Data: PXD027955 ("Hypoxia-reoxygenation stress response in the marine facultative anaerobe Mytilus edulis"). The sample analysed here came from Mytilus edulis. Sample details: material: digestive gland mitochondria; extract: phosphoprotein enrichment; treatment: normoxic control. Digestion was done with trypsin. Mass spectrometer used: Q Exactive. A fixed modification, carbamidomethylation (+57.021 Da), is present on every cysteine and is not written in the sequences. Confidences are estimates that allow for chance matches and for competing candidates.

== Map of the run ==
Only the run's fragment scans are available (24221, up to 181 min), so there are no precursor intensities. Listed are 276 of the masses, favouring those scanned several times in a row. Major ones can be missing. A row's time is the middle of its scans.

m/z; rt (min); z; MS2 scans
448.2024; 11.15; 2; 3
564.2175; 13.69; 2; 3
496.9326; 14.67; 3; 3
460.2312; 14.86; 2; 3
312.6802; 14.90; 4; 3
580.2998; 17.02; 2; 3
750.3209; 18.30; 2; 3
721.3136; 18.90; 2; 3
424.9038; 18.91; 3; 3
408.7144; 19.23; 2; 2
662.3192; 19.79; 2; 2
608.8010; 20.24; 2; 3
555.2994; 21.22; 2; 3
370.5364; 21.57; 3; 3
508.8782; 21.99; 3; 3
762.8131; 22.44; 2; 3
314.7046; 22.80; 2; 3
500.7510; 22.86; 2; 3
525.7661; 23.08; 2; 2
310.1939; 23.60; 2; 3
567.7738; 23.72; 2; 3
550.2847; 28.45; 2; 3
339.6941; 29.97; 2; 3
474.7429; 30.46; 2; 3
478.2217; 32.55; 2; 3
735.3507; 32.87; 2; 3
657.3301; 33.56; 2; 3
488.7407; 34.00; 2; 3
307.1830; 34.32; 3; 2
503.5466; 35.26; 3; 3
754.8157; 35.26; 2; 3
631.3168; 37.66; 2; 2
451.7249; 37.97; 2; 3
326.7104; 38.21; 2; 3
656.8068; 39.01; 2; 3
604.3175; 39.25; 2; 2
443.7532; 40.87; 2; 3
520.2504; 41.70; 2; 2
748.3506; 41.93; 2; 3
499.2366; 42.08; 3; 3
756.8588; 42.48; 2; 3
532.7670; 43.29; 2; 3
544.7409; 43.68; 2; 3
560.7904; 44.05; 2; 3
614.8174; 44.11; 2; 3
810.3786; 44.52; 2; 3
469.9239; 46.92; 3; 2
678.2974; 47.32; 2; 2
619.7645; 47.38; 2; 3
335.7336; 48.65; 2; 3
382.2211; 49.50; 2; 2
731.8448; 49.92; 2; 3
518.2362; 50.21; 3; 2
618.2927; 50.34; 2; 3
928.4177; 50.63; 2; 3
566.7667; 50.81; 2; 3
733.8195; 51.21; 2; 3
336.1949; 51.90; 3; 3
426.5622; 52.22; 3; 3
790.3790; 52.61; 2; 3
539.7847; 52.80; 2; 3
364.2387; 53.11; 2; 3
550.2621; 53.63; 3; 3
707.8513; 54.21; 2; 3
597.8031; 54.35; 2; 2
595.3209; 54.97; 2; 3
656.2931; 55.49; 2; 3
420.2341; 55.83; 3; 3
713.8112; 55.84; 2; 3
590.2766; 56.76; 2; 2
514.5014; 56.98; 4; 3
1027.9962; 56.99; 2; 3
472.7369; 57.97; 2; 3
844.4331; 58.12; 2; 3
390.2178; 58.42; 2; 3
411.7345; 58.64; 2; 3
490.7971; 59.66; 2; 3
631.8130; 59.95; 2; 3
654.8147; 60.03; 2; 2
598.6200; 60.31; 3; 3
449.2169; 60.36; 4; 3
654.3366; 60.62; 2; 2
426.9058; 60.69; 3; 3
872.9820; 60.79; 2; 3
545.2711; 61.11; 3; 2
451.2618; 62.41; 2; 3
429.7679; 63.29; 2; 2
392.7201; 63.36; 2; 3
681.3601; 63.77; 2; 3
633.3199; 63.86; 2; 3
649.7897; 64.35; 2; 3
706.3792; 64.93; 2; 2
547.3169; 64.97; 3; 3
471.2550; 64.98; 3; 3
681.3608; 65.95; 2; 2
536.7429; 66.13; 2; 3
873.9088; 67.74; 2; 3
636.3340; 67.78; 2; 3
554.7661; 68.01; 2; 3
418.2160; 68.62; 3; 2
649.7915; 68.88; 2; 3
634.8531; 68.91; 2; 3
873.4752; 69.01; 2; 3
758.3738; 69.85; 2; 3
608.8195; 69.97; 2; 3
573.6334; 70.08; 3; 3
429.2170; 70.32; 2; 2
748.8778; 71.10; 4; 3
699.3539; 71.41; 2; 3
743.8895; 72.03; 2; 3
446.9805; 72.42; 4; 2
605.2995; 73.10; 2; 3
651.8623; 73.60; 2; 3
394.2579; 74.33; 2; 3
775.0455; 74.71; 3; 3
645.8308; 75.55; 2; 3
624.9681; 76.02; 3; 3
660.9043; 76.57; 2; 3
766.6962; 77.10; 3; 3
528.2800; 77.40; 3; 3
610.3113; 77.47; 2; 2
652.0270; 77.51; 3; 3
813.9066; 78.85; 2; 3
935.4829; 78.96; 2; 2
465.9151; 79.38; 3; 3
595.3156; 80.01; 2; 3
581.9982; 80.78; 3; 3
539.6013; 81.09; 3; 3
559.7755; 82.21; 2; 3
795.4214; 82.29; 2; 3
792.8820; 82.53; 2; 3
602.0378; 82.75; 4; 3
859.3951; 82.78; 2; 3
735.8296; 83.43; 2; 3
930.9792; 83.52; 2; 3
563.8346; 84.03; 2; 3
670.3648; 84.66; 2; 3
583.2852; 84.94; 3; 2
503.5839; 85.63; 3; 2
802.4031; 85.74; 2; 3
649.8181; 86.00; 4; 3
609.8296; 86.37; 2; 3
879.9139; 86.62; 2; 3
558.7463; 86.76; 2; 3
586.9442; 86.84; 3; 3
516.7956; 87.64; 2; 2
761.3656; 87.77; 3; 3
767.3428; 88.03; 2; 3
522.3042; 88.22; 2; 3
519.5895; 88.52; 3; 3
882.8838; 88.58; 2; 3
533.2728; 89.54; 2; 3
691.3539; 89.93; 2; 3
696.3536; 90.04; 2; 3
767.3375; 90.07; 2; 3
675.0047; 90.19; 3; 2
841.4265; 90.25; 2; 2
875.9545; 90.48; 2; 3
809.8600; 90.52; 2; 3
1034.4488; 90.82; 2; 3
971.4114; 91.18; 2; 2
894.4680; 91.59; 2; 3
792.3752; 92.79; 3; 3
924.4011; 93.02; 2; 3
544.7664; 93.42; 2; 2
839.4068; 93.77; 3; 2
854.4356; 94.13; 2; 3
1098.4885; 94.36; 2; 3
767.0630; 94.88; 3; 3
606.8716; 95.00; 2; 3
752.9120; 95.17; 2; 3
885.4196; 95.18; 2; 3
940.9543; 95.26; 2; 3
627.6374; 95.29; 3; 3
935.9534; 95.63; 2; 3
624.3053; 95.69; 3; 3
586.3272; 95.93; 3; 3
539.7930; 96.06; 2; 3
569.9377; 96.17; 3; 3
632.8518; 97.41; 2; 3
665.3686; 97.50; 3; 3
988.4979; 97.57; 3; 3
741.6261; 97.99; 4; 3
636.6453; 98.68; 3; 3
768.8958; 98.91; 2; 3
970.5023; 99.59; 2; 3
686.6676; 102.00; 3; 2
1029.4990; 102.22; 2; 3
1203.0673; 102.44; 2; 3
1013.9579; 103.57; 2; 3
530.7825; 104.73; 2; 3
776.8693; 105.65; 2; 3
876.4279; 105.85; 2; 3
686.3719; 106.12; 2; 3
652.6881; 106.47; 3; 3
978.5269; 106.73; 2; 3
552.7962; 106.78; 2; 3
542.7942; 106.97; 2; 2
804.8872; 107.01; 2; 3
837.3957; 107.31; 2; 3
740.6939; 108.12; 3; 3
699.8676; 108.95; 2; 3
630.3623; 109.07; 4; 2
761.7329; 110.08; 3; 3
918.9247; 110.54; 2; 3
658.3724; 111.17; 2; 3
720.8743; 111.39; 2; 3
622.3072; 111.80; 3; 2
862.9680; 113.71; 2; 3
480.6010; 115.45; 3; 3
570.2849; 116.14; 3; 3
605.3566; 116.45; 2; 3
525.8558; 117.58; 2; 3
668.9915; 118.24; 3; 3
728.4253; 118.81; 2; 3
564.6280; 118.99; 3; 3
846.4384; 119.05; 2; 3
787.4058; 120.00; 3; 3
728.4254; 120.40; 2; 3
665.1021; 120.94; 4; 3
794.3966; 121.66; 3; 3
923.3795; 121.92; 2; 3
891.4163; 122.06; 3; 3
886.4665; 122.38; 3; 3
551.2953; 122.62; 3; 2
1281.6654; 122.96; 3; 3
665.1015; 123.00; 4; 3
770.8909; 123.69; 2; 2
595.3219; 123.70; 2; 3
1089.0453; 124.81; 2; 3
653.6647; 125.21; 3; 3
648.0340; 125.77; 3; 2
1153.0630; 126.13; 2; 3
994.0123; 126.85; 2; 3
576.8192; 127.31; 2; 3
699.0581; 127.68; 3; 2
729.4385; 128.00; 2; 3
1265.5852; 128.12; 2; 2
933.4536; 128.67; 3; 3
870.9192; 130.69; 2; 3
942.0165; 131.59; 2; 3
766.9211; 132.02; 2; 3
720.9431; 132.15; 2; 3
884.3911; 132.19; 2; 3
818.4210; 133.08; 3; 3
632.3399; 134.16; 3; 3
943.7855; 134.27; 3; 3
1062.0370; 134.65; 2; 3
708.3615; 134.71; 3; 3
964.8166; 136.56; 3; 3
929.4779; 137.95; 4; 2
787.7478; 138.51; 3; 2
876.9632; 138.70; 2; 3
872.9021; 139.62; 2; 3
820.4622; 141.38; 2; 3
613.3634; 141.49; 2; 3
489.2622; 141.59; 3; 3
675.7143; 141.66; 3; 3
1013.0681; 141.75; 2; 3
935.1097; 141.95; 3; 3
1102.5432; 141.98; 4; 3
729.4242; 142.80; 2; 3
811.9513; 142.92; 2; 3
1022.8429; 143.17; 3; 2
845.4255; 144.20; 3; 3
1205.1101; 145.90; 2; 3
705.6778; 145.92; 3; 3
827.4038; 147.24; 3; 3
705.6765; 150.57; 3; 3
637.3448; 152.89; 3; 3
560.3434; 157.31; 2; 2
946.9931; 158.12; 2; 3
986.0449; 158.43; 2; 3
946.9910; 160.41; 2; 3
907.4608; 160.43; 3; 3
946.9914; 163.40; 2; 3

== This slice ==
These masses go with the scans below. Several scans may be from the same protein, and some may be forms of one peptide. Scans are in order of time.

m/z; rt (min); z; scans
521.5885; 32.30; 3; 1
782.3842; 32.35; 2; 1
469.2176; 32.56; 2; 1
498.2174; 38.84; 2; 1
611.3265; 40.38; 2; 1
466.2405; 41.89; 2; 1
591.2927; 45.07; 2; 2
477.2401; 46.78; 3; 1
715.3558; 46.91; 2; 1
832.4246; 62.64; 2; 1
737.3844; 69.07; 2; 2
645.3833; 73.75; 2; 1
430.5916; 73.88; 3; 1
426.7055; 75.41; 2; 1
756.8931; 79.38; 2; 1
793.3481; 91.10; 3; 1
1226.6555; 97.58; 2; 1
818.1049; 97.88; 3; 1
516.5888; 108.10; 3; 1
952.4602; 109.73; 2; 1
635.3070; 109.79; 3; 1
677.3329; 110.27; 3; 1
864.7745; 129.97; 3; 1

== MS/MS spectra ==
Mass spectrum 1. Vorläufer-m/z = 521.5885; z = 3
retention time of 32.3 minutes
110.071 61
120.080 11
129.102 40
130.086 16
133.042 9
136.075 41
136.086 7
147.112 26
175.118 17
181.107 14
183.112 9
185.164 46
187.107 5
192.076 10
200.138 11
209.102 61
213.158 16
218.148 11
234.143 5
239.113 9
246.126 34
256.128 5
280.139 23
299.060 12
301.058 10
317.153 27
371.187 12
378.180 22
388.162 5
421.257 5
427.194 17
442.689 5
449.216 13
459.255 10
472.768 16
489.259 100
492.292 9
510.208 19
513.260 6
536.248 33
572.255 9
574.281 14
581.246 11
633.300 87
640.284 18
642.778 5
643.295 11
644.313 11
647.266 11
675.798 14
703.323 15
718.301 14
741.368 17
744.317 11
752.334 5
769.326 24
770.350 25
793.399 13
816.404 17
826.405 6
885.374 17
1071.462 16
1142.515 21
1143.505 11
Explained peaks:
147.11 y1 +K
218.15 y2 +A
378.18 y3 +C
449.22 y4 +A
536.25 y5 +S
633.30 y6 +P
317.15 y6²⁺
770.35 y7 +H
885.37 y8 +D
1071.46 y9 +W
640.28 y11²⁺ +HA
427.19 y11³⁺
675.80 y12²⁺ +A
213.16 b2 +VI
421.26 b4 +AH
492.29 b5 +A
793.40 b7 +WD
129.10 y1-H2O
130.09 y1-NH3
200.14 y2-H2O
185.16 a2
181.11 int(AH-CO)
209.10 int(AH)
256.13 int(PSA)
280.14 int(AHA)
510.21 int(HAWD)
110.07 imm. H
133.04 imm. C(cam)
Possible identities:
1. VIAHAWDHPSACAK	high

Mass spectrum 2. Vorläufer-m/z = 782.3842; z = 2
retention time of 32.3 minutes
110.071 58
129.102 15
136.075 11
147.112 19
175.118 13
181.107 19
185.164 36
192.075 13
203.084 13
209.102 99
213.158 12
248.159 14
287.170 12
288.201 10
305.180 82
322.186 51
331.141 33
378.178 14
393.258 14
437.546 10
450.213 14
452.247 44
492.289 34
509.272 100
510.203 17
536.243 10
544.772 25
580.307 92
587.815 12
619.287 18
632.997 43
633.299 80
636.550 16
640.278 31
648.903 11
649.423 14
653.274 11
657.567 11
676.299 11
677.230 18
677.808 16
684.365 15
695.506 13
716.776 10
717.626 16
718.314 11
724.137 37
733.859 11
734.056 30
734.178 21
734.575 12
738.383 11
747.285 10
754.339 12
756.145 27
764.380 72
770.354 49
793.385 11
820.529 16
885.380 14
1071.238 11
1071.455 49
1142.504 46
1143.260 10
Explained peaks:
147.11 y1 +K
378.18 y3 +CA
536.24 y5 +SA
633.30 y6 +P
770.35 y7 +H
885.38 y8 +D
1071.46 y9 +W
1142.50 y10 +A
640.28 y11²⁺ +H
213.16 b2 +VI
492.29 b5 +AHA
793.39 b7 +WD
129.10 y1-H2O
185.16 a2
322.19 int(IAH)
510.20 int(HAWD)
110.07 imm. H
Possible identities:
1. VIAHAWDHPSACAK picked at isotope +1	high

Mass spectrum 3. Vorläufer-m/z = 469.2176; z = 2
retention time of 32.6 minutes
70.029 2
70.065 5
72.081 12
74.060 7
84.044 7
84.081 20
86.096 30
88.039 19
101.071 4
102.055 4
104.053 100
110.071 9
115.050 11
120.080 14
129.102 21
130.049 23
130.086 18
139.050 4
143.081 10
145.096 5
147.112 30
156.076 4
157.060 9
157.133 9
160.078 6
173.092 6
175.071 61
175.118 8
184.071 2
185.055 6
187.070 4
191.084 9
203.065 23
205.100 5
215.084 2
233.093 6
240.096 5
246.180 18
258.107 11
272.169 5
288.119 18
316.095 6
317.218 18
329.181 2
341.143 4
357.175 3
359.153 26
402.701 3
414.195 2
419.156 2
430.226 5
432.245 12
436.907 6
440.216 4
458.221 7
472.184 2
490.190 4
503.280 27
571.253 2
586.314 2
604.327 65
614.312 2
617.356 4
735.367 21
Explained peaks:
147.11 y1 +K
246.18 y2 +V
317.22 y3 +A
432.25 y4 +D
503.28 y5 +A
604.33 y6 +T
735.37 y7 +M
203.07 b2 +DS
129.10 y1-H2O
130.09 y1-NH3
586.31 y6-H2O
402.70 y8-H2O²⁺
185.06 b2-H2O
316.10 b3-H2O
88.04 a1
175.07 a2
145.10 int(TA-CO)
173.09 int(TA)
187.07 int(AD)
205.10 int(MT-CO)
215.08 int(MT-H2O)
233.09 int(MT)
258.11 int(ADA)
288.12 int(TAD)
357.18 int(ADAV)
359.15 int(TADA)
419.16 int(MTAD)
72.08 imm. V
74.06 imm. T
84.08 imm. K-NH3
104.05 imm. M
Possible identities:
1. DSMTADAVK	high

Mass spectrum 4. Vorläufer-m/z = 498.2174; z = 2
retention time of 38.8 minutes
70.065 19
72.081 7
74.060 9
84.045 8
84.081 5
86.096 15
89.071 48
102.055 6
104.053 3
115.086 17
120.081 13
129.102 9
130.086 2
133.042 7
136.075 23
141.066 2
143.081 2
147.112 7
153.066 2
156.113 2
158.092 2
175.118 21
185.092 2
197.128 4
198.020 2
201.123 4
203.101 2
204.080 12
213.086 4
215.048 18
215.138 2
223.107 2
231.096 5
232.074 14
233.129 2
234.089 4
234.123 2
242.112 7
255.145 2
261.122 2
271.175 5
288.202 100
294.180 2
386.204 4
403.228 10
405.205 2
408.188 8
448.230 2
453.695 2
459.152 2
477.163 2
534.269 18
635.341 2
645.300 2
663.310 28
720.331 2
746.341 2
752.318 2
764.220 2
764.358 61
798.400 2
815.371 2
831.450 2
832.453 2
Explained peaks:
175.12 y1 +R
288.20 y2 +I
403.23 y3 +D
534.27 y4 +M
663.31 y5 +E
764.36 y6 +T
232.07 b2 +AC
158.09 y1-NH3
271.18 y2-NH3
386.20 y3-NH3
645.30 y5-H2O
746.34 y6-H2O
453.70 y7-H2O²⁺
204.08 a2
203.10 int(TE-CO)
213.09 int(TE-H2O)
231.10 int(TE)
477.16 int(TEMD)
74.06 imm. T
84.05 imm. E-H2O
86.10 imm. L/I
102.06 imm. E
104.05 imm. M
133.04 imm. C(cam)
Possible identities:
1. ACTEMDIR	high

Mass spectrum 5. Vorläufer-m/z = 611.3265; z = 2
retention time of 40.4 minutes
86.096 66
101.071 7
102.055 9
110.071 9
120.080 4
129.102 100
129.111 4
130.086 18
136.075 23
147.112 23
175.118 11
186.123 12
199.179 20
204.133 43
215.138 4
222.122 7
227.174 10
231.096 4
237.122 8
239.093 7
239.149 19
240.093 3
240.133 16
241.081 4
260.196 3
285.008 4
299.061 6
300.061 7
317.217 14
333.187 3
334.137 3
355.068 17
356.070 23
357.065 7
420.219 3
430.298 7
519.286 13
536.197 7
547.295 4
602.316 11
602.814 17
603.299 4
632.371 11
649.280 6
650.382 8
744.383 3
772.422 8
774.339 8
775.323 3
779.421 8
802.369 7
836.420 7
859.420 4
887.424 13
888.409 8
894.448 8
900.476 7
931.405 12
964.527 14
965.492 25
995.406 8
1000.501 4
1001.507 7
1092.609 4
Explained peaks:
147.11 y1 +K
204.13 y2 +G
317.22 y3 +I
430.30 y4 +L
650.38 y6 +GY
779.42 y7 +E
894.45 y8 +D
965.49 y9 +A
547.30 y10²⁺ +K
129.10 y1-H2O
130.09 y1-NH3
186.12 y2-H2O
239.15 b2-H2O
240.13 b2-NH3
774.34 b7-H2O
775.32 b7-NH3
887.42 b8-H2O
888.41 b8-NH3
1000.50 b9-H2O
101.07 a1
602.32 precursor-H2O²⁺
602.81 precursor-NH3²⁺
199.18 int(LI-CO)
227.17 int(LI)
86.10 imm. L/I
102.06 imm. E
136.08 imm. Y
Possible identities:
1. QKADEGYLIGK	high

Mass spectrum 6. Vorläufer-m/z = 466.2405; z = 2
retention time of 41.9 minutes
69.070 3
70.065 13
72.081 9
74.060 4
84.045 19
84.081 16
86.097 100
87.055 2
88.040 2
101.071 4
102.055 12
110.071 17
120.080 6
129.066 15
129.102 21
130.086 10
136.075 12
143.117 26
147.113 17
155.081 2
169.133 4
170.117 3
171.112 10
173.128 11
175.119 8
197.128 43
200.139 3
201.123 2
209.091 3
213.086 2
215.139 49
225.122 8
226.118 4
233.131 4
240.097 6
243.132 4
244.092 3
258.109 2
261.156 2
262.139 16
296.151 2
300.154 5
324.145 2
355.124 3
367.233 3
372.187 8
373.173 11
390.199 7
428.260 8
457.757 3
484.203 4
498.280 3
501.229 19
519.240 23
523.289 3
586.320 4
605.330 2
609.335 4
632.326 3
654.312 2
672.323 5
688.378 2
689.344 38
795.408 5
Explained peaks:
147.11 y1 +K
262.14 y2 +D
390.20 y3 +Q
519.24 y4 +E
632.33 y5 +L
689.34 y6 +G
243.13 b2 +EI
300.15 b3 +G
129.10 y1-H2O
130.09 y1-NH3
372.19 y3-H2O
373.17 y3-NH3
501.23 y4-H2O
672.32 y6-NH3
225.12 b2-H2O
102.06 a1
215.14 a2
143.12 int(IG-CO)
171.11 int(IG)
240.10 int(EQ-H2O)
244.09 int(QD)
258.11 int(EQ)
84.05 imm. E-H2O
84.08 imm. K-NH3
86.10 imm. L/I
88.04 imm. D
101.07 imm. Q
Possible identities:
1. EIGLEQDK	high

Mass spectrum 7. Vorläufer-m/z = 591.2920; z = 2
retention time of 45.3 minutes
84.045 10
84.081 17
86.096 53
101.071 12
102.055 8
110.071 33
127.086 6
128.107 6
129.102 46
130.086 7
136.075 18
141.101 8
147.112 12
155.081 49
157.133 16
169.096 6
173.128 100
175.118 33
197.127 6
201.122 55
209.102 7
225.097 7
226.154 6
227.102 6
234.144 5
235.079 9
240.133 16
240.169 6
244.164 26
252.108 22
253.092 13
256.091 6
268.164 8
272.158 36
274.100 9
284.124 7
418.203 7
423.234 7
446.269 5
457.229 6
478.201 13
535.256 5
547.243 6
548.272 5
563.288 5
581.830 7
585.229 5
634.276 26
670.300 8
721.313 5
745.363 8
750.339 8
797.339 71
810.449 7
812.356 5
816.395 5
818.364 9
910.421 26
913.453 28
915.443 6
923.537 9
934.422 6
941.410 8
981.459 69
Explained peaks:
175.12 y1 +R
418.20 y3 +QD
547.24 y4 +E
634.28 y5 +S
797.34 y6 +Y
910.42 y7 +I
981.46 y8 +A
201.12 b2 +TV
272.16 b3 +A
173.13 a2
244.16 a3
84.05 imm. E-H2O
86.10 imm. L/I
101.07 imm. Q
102.06 imm. E
136.08 imm. Y
Possible identities:
1. TVAIYSEQDR	high

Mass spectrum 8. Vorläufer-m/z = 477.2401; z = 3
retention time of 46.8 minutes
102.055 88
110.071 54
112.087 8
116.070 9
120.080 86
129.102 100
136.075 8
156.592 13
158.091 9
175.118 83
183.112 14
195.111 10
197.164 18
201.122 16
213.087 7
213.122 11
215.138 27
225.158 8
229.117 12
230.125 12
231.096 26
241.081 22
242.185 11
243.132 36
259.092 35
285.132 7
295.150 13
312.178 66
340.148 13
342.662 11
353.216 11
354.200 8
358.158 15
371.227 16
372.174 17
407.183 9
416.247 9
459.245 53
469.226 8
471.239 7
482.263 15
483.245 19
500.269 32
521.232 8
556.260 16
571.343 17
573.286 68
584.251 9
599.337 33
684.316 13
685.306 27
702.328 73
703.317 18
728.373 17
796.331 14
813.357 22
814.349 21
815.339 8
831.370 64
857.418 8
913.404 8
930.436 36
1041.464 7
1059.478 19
Explained peaks:
175.12 y1 +R
312.18 y2 +H
156.59 y2²⁺
459.25 y3 +F
230.13 y3²⁺
573.29 y4 +N
702.33 y5 +E
831.37 y6 +E
930.44 y7 +V
1059.48 y8 +E
242.19 b2 +KL
371.23 b3 +E
500.27 b4 +E
599.34 b5 +V
728.37 b6 +E
857.42 b7 +E
158.09 y1-NH3
295.15 y2-NH3
556.26 y4-NH3
684.32 y5-H2O
685.31 y5-NH3
342.66 y5-H2O²⁺
813.36 y6-H2O
814.35 y6-NH3
407.18 y6-H2O²⁺
913.40 y7-NH3
1041.46 y8-H2O
225.16 b2-NH3
353.22 b3-H2O
354.20 b3-NH3
482.26 b4-H2O
483.25 b4-NH3
571.34 a5
471.24 precursor-H2O³⁺
201.12 int(EV-CO)
215.14 int(LE-CO)
229.12 int(EV)
231.10 int(EE-CO)
241.08 int(EE-H2O)
243.13 int(LE)
259.09 int(EE)
285.13 int(FH)
340.15 int(EEV-H2O)
358.16 int(EEV)
372.17 int(LEE)
102.06 imm. E
110.07 imm. H
112.09 imm. R-NH3
120.08 imm. F
Possible identities:
1. KLEEVEENFHR	high

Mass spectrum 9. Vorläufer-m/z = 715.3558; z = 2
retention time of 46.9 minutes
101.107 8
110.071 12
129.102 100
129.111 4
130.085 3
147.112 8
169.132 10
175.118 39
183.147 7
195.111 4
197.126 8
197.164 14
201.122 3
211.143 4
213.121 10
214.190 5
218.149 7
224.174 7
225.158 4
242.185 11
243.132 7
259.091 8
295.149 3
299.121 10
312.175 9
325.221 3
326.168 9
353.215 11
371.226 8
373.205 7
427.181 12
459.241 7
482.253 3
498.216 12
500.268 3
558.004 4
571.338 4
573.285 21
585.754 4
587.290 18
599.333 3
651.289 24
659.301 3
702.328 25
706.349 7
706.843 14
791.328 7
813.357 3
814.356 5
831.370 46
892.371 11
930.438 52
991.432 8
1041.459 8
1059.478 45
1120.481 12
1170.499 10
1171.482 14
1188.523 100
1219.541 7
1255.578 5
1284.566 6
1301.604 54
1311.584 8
The same neutral mass as scan 8, at another charge and at about the same time. Shared peaks include scan 8's y1, y2, y3, y4, y5, y6, y7 and y8.
Explained peaks:
175.12 y1 +R
312.18 y2 +H
459.24 y3 +F
573.29 y4 +N
702.33 y5 +E
831.37 y6 +E
930.44 y7 +V
1059.48 y8 +E
1188.52 y9 +E
1301.60 y10 +L
242.19 b2 +KL
371.23 b3 +E
500.27 b4 +E
599.33 b5 +V
1255.58 b10
295.15 y2-NH3
813.36 y6-H2O
1041.46 y8-H2O
1170.50 y9-H2O
1171.48 y9-NH3
585.75 y9-H2O²⁺
1284.57 y10-NH3
224.17 b2-H2O
225.16 b2-NH3
353.22 b3-H2O
482.25 b4-H2O
101.11 a1
214.19 a2
571.34 a5
706.35 precursor-H2O²⁺
706.84 precursor-NH3²⁺
243.13 int(LE)
259.09 int(EE)
110.07 imm. H
129.11 imm. R
Possible identities:
1. KLEEVEENFHR	high

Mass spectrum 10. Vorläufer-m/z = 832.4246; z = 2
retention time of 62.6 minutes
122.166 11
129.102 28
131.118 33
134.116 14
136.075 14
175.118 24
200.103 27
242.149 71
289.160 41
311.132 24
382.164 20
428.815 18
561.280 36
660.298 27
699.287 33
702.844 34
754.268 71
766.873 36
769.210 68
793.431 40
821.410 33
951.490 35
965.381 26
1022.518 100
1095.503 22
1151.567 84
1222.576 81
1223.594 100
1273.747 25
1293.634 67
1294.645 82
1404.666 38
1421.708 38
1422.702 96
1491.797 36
Explained peaks: no assignments
Possible identities: no reliable match

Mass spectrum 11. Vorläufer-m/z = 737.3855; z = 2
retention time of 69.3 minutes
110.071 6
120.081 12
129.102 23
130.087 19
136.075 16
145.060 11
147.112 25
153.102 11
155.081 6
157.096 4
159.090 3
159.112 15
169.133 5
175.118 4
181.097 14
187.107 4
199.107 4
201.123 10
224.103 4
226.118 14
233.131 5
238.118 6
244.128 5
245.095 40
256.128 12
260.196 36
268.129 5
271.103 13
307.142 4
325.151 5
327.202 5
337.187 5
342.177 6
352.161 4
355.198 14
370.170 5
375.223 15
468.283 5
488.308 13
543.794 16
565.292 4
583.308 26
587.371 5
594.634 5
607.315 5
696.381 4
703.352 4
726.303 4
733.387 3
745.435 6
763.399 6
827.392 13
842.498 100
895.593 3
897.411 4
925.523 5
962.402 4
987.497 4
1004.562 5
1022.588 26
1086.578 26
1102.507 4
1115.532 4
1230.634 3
Explained peaks:
147.11 y1 +K
260.20 y2 +I
375.22 y3 +D
488.31 y4 +I
587.37 y5 +V
745.44 y7 +GT
842.50 y8 +P
1086.58 y10 +PM(+15.99)
543.79 y10²⁺
1230.63 y12 +GS
145.06 b2 +GS
244.13 b3 +V
129.10 y1-H2O
130.09 y1-NH3
1022.59 y10-CH4SO
226.12 b3-H2O
370.17 b5-H2O
155.08 int(PG)
157.10 int(VG)
159.11 int(SV-CO)
187.11 int(SV)
201.12 int(TV)
238.12 int(PGT-H2O)
245.10 int(PM(+15.99))
256.13 int(PGT)
355.20 int(PGTV)
583.31 int(PGTVID)
Possible identities:
1. GSVGSPM(+15.99)PGTVIDIK	high

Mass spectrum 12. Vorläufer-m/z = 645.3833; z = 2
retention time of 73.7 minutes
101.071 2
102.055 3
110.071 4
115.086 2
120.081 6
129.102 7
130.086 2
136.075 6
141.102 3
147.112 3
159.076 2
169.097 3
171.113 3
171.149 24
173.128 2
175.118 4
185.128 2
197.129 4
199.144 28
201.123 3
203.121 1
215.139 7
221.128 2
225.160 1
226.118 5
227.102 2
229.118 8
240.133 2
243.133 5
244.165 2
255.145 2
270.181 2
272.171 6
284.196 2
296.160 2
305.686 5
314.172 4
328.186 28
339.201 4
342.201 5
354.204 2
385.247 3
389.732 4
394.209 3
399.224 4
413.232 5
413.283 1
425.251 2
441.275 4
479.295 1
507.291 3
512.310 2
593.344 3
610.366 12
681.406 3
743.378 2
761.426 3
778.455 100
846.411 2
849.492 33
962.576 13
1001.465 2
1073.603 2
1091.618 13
Explained peaks:
175.12 y1 +R
272.17 y2 +P
610.37 y5 +PQL
681.41 y6 +A
778.46 y7 +P
389.73 y7²⁺
849.49 y8 +A
425.25 y8²⁺
962.58 y9 +I
1091.62 y10 +E
199.14 b2 +VV
328.19 b3 +E
441.28 b4 +I
512.31 b5 +A
255.15 y2-NH3
593.34 y5-NH3
761.43 y7-NH3
1073.60 y10-H2O
171.15 a2
141.10 int(AP-CO)
169.10 int(AP)
185.13 int(IA)
201.12 int(VE-CO)
215.14 int(EI-CO)
226.12 int(PQ)
229.12 int(VE)
240.13 int(APA)
243.13 int(EI)
296.16 int(EIA-H2O)
314.17 int(EIA)
339.20 int(PQL)
342.20 int(VEI)
394.21 int(PAPQ)
507.29 int(PAPQL)
101.07 imm. Q
102.06 imm. E
Possible identities:
1. VVEIAPAPQLPR	high

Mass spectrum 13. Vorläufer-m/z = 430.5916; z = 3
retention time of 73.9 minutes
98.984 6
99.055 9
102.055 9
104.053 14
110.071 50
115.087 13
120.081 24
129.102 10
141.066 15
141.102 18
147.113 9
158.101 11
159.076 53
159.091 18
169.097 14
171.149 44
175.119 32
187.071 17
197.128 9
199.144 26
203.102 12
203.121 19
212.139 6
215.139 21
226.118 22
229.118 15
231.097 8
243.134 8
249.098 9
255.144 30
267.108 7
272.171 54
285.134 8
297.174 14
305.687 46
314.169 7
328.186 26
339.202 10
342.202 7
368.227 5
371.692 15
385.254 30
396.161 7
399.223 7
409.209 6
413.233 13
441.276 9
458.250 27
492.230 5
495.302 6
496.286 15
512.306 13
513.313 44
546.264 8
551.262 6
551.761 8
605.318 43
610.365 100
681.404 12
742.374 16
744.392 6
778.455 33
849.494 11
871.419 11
Same neutral mass as scan 12, at another charge and at about the same time. Shared peaks include scan 12's b3, b5, y1, y2, y5, y6, y7 and y8.
Explained peaks:
175.12 y1 +R
272.17 y2 +P
385.25 y3 +L
513.31 y4 +Q
610.37 y5 +P
305.69 y5²⁺
681.40 y6 +A
778.46 y7 +P
849.49 y8 +A
199.14 b2 +VV
328.19 b3 +E
512.31 b5 +IA
255.14 y2-NH3
368.23 y3-NH3
495.30 y4-H2O
496.29 y4-NH3
297.17 y5-NH3²⁺
171.15 a2
141.10 int(AP-CO)
169.10 int(AP)
215.14 int(EI-CO)
226.12 int(PQ)
229.12 int(VE)
243.13 int(EI)
314.17 int(EIA)
339.20 int(PQL)
342.20 int(VEI)
102.06 imm. E
Possible identities:
1. VVEIAPAPQLPR	high

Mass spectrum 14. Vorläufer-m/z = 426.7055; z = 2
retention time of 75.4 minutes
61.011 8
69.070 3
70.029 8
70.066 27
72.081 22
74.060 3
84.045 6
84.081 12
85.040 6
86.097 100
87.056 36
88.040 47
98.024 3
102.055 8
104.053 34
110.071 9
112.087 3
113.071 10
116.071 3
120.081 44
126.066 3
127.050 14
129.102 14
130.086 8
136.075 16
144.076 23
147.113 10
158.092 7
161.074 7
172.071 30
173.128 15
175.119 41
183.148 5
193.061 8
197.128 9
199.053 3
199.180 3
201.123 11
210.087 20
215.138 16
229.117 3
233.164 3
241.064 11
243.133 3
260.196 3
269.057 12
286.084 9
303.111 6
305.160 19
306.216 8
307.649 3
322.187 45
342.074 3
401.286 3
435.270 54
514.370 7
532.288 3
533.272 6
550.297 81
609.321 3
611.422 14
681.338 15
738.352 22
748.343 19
Explained peaks:
175.12 y1 +R
322.19 y2 +F
435.27 y3 +I
550.30 y4 +D
681.34 y5 +M
738.35 y6 +G
172.07 b2 +NG
303.11 b3 +M
158.09 y1-NH3
305.16 y2-NH3
532.29 y4-H2O
533.27 y4-NH3
286.08 b3-NH3
87.06 a1
144.08 a2
201.12 int(DI-CO)
229.12 int(DI)
86.10 imm. L/I
88.04 imm. D
104.05 imm. M
112.09 imm. R-NH3
120.08 imm. F
Possible identities:
1. NGMDIFR	high

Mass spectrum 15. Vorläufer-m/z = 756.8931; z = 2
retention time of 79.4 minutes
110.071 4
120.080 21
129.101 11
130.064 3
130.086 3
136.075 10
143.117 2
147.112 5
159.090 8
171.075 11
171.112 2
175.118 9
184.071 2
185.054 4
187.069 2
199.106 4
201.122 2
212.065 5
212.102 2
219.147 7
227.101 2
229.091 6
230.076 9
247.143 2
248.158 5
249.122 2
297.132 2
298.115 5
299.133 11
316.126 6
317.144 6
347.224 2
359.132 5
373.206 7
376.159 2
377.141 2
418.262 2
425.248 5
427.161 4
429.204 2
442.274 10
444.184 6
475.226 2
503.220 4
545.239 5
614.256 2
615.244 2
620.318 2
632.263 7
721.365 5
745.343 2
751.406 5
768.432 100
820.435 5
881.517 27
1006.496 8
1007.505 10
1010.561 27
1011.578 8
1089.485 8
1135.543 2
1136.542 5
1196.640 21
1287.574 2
Explained peaks:
175.12 y1 +R
442.27 y4 +PAV
768.43 y7 +PTQ
881.52 y8 +I
1010.56 y9 +E
1196.64 y10 +W
317.14 b3 +STQ
503.22 b4 +W
632.26 b5 +E
745.34 b6 +I
425.25 y4-NH3
751.41 y7-NH3
171.08 b2-H2O
299.13 b3-H2O
614.26 b5-H2O
615.24 b5-NH3
475.23 a4
143.12 int(AV-CO)
171.11 int(AV)
199.11 int(PT)
298.12 int(WE-H2O)
316.13 int(WE)
444.18 int(QWE)
159.09 imm. W
Possible identities:
1. STQWEIPTQPAVR	high

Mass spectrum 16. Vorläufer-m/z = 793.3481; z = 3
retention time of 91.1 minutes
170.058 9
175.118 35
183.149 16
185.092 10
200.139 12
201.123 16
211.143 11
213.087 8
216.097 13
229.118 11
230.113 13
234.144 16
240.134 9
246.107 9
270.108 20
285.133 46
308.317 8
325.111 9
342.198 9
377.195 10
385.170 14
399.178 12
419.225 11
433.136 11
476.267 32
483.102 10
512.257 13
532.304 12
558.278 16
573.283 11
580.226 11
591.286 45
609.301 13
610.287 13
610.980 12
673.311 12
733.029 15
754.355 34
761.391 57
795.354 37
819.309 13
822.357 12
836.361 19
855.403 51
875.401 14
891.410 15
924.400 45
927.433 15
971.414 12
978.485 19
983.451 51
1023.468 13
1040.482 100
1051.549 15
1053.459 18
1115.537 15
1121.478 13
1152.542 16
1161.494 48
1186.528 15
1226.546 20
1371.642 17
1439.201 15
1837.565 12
Explained peaks:
175.12 y1 +R
377.20 y3 +AM
476.27 y4 +V
591.29 y5 +D
754.36 y6 +Y
855.40 y7 +T
983.45 y9 +GA
1040.48 y10 +G
1226.55 y11 +W
285.13 b2 +FH
399.18 b3 +N
512.26 b4 +L
573.28 y5-H2O
1023.47 y10-NH3
230.11 int(GAT)
Possible identities:
1. FHNLYSM(+15.99)ENWGGATYDVAMR	high

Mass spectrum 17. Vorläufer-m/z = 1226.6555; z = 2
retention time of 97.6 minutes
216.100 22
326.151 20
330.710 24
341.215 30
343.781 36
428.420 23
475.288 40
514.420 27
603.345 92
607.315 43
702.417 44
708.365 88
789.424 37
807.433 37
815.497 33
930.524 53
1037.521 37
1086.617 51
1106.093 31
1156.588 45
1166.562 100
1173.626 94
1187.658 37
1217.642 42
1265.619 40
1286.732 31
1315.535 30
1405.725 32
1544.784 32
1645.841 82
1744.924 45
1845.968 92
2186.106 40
Explained peaks:
475.29 y4
603.35 y5 +Q
702.42 y6 +V
815.50 y7 +L
930.52 y8 +D
1086.62 y10 +GV
1187.66 y11 +T
1286.73 y12 +V
1645.84 y15 +TEE
1744.92 y16 +V
1845.97 y17 +T
1106.09 y20²⁺ +VEH
341.22 b3 +LQV
607.32 b5 +EH
708.37 b6 +T
807.43 b7 +V
1037.52 b9 +TE
1166.56 b10 +E
1265.62 b11 +V
789.42 b7-H2O
1217.64 precursor-H2O²⁺
Possible identities:
1. LQVEHTVTEEVTGVDLVQSQIK	high

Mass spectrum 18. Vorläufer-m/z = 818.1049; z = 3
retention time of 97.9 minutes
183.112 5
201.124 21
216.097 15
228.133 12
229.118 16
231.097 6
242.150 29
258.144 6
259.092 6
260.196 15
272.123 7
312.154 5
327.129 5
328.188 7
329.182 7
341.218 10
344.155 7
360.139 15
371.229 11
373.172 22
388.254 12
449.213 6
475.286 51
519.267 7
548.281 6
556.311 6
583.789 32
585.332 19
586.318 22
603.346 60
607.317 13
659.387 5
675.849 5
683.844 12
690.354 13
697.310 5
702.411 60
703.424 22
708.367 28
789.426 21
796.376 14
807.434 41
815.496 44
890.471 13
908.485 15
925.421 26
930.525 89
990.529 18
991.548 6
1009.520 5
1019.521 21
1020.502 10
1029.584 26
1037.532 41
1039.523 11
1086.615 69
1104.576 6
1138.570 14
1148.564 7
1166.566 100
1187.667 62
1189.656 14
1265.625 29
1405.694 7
The same neutral mass as scan 17, at another charge and at about the same time. Recurring here: scan 17's b11, y4, y5, y6, y7, y8, y10 and y11.
Explained peaks:
260.20 y2 +IK
388.25 y3 +Q
475.29 y4 +S
603.35 y5 +Q
702.41 y6 +V
815.50 y7 +L
930.53 y8 +D
1029.58 y9 +V
1086.62 y10 +G
1187.67 y11 +T
242.15 b2 +LQ
341.22 b3 +V
607.32 b5 +EH
708.37 b6 +T
807.43 b7 +V
908.49 b8 +T
1037.53 b9 +E
519.27 b9²⁺
1166.57 b10 +E
583.79 b10²⁺
1265.63 b11 +V
683.84 b12²⁺ +T
371.23 y3-NH3
585.33 y5-H2O
586.32 y5-NH3
690.35 b6-H2O
789.43 b7-H2O
890.47 b8-H2O
1019.52 b9-H2O
1020.50 b9-NH3
1148.56 b10-H2O
1405.69 b13-H2O
1138.57 a10
183.11 int(TV-H2O)
201.12 int(TV)
216.10 int(QS)
228.13 int(QV)
229.12 int(VE)
231.10 int(TE)
258.14 int(VTG)
259.09 int(EE)
272.12 int(GVD)
328.19 int(VDL)
329.18 int(SQI)
344.16 int(QSQ)
360.14 int(TEE)
373.17 int(TGVD)
Possible identities:
1. LQVEHTVTEEVTGVDLVQSQIK	high

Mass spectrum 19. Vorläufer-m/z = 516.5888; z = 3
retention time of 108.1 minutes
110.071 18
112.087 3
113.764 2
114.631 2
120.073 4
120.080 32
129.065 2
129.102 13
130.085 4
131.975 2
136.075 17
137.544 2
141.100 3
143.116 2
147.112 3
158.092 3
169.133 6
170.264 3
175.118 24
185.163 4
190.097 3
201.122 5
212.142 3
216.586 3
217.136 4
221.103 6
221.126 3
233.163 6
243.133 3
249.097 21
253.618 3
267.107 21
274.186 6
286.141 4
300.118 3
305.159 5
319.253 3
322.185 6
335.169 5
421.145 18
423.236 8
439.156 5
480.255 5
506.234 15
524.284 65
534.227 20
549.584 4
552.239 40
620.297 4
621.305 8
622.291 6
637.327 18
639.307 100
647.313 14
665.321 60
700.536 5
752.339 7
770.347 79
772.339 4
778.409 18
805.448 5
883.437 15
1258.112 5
Explained peaks:
175.12 y1 +R
322.19 y2 +F
423.24 y3 +T
524.28 y4 +T
639.31 y5 +D
770.35 y6 +M
883.44 y7 +L
267.11 b2 +EH
439.16 b4 +N(+0.98)G
552.24 b5 +L
665.32 b6 +L
778.41 b7 +L
158.09 y1-NH3
305.16 y2-NH3
621.31 y5-H2O
622.29 y5-NH3
752.34 y6-H2O
249.10 b2-H2O
421.15 b4-H2O
534.23 b5-H2O
647.31 b6-H2O
637.33 a6
286.14 int(N(+0.98)GL)
110.07 imm. H
112.09 imm. R-NH3
120.08 imm. F
Possible identities:
1. EHN(+0.98)GLLLMDTTFR	high

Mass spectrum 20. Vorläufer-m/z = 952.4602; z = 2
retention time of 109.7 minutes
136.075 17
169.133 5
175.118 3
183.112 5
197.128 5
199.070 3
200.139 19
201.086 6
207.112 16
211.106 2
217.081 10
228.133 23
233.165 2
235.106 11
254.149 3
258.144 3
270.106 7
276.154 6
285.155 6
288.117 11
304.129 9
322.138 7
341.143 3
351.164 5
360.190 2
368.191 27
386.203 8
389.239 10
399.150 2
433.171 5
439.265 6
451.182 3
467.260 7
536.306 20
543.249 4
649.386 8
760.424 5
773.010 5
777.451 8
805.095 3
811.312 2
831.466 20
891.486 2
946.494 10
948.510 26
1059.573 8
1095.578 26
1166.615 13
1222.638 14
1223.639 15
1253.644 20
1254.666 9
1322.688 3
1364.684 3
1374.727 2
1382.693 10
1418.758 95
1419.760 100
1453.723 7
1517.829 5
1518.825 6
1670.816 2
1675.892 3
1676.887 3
Explained peaks:
276.15 y2 +EK
389.24 y3 +L
536.31 y4 +F
649.39 y5 +L
777.45 y7 +GA
891.49 y8 +N
948.51 y9 +G
1095.58 y10 +F
1166.62 y11 +A
1253.64 y12 +S
1382.69 y13 +E
1453.72 y14 +A
235.11 b2 +AY
322.14 b3 +S
451.18 b4 +E
258.14 y2-H2O
760.42 y7-NH3
1364.68 y13-H2O
304.13 b3-H2O
433.17 b4-H2O
207.11 a2
270.11 int(SEA-H2O)
288.12 int(SEA)
136.08 imm. Y
Possible identities:
1. AYSEAESAFGNGALFLEK	high
Probably mixed in: NLGTVPVYLDANLASTVR, charge 2, m/z 952.02; its peaks: y1 175.12, b2 228.13, b3 285.16, b4 386.20, y8 831.47, y9 946.49, y10 1059.57, y11 1222.64, y13 1418.76, y14 1517.83, y16 1675.89

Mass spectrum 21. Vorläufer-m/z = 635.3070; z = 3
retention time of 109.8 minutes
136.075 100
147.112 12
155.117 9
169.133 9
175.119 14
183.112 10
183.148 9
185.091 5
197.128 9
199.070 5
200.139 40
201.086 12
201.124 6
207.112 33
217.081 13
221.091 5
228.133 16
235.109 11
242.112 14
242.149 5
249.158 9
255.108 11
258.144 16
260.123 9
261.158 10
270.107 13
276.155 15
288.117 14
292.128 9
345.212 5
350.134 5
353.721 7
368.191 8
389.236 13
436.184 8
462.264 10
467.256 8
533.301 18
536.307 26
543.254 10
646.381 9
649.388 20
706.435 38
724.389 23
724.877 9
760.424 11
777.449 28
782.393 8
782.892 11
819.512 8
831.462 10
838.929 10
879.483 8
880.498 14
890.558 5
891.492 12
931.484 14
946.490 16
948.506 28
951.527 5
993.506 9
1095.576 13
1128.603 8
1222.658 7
The same neutral mass as scan 20, in a different charge state and at about the same time. Shared peaks include scan 20's y2, y3, y4, y5, y7, y8, y9 and y10.
Explained peaks:
147.11 y1 +K
276.16 y2 +E
389.24 y3 +L
536.31 y4 +F
649.39 y5 +L
777.45 y7 +GA
891.49 y8 +N
948.51 y9 +G
1095.58 y10 +F
235.11 b2 +AY
258.14 y2-H2O
760.42 y7-NH3
931.48 y9-NH3
782.89 y15-H2O²⁺
207.11 a2
199.07 int(SE-H2O)
201.09 int(EA)
217.08 int(SE)
242.15 int(GAL)
261.16 int(LF)
270.11 int(SEA-H2O)
288.12 int(SEA)
136.08 imm. Y
Possible identities:
1. AYSEAESAFGNGALFLEK	high

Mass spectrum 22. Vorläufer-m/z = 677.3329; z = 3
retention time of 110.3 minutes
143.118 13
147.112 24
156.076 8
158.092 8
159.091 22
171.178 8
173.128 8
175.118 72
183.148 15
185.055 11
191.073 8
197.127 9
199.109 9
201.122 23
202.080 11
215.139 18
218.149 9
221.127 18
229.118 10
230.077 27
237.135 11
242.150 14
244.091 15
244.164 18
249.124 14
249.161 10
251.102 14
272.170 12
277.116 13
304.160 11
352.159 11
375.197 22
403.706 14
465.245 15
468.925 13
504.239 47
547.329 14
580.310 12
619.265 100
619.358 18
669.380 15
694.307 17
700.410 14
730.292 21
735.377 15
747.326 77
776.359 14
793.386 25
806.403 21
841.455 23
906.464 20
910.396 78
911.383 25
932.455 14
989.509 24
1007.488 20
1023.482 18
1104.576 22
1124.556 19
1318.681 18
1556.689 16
Explained peaks:
175.12 y1 +R
304.16 y2 +E
375.20 y3 +A
504.24 y4 +E
619.27 y5 +D
747.33 y6 +Q
230.08 b2 +DN
694.31 b6
793.39 b7 +V
906.46 b8 +L
158.09 y1-NH3
730.29 y6-NH3
776.36 b7-NH3
989.51 b9-H2O
202.08 a2
197.13 int(LT-H2O)
201.12 int(LD-CO)
215.14 int(LT)
229.12 int(LD)
237.14 int(VH)
244.09 int(QD)
352.16 int(DVH)
465.25 int(LDVH)
Possible identities:
1. DNLDVHVLTLYQDEAER	high

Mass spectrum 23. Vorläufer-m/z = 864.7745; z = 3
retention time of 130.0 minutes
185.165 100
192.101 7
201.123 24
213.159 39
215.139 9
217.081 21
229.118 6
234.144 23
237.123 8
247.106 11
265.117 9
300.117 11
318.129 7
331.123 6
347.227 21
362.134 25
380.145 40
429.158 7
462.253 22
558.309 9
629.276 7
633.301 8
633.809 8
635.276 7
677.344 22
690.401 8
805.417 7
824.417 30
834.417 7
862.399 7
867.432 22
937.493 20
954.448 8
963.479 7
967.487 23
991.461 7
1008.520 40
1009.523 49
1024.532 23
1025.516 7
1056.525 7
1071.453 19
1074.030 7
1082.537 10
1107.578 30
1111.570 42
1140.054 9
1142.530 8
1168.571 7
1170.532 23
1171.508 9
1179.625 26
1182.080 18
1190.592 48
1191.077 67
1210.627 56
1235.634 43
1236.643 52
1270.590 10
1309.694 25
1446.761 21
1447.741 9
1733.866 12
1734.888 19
Explained peaks:
234.14 y2 +SK
347.23 y3 +L
462.25 y4 +D
677.34 y6 +SQ
824.42 y7 +F
937.49 y8 +I
1024.53 y9 +S
1111.57 y10 +S
1210.63 y11 +V
1309.69 y12 +V
1446.76 y13 +H
1733.87 y16 +TAD
867.43 y16²⁺
967.49 y18²⁺ +SI
1082.54 y20²⁺ +TE
1140.05 y21²⁺ +D
1190.59 y22²⁺ +T
213.16 b2 +VI
1074.03 y20-NH3²⁺
1182.08 y22-NH3²⁺
633.30 b12-H2O²⁺
185.17 a2
201.12 int(SI)
215.14 int(IT)
217.08 int(TD)
229.12 int(DL)
300.12 int(TDT-H2O)
318.13 int(TDT)
331.12 int(SQD)
633.81 b12-H2O²⁺+i
Possible identities:
1. VITDTESITADHVVSSIFSQDLSK	high

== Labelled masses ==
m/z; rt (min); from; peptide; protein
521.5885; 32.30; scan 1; VIAHAWDHPSACAK; pyruvate carboxylase (A0A8S3RTJ0)
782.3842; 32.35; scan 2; VIAHAWDHPSACAK picked at isotope +1; pyruvate carboxylase (A0A8S3RTJ0)
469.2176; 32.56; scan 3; DSMTADAVK; pyruvate carboxylase (A0A8S3RTJ0)
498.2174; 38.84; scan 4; ACTEMDIR; pyruvate carboxylase (A0A8S3RTJ0)
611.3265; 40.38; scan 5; QKADEGYLIGK; pyruvate carboxylase (A0A8S3RTJ0)
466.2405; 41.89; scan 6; EIGLEQDK; pyruvate carboxylase (A0A8S3RTJ0)
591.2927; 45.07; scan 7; TVAIYSEQDR; pyruvate carboxylase (A0A8S3RTJ0)
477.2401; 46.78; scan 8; KLEEVEENFHR; pyruvate carboxylase (A0A8S3RTJ0)
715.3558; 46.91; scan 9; KLEEVEENFHR; pyruvate carboxylase (A0A8S3RTJ0)
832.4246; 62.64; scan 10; not assigned; -
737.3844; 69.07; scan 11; GSVGSPM(+15.99)PGTVIDIK; pyruvate carboxylase (A0A8S3RTJ0)
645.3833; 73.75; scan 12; VVEIAPAPQLPR; pyruvate carboxylase (A0A8S3RTJ0)
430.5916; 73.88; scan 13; VVEIAPAPQLPR; pyruvate carboxylase (A0A8S3RTJ0)
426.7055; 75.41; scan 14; NGMDIFR; pyruvate carboxylase (A0A8S3RTJ0)
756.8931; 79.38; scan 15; STQWEIPTQPAVR; E3 ubiquitin-protein ligase (A0A8S3TH29)
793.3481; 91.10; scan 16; FHNLYSM(+15.99)ENWGGATYDVAMR; pyruvate carboxylase (A0A8S3RTJ0)
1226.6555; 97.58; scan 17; LQVEHTVTEEVTGVDLVQSQIK; pyruvate carboxylase (A0A8S3RTJ0)
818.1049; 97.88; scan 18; LQVEHTVTEEVTGVDLVQSQIK; pyruvate carboxylase (A0A8S3RTJ0)
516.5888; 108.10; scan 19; EHN(+0.98)GLLLMDTTFR; pyruvate carboxylase (A0A8S3RTJ0)
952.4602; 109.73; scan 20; AYSEAESAFGNGALFLEK; pyruvate carboxylase (A0A8S3RTJ0)
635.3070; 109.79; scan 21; AYSEAESAFGNGALFLEK; pyruvate carboxylase (A0A8S3RTJ0)
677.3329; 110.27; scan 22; DNLDVHVLTLYQDEAER; OcDH
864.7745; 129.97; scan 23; VITDTESITADHVVSSIFSQDLSK; Protoporphyrinogen oxidase (A0A8S3RGI0)

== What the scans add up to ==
- Scans 1, 2, 3, 4, 5, 6, 7, 8, 9, 11, 12, 13, 14, 16, 17, 18, 19, 20 and 21: 14 peptides of pyruvate carboxylase (MEDL_25754, A0A8S3RTJ0). These scans cover residues 70-87, 93-103, 224-252, 289-300, 304-312, 344-365, 374-381, 444-457, 604-616, 643-662, 714-720 and 1165-1179 of its 1237 residues.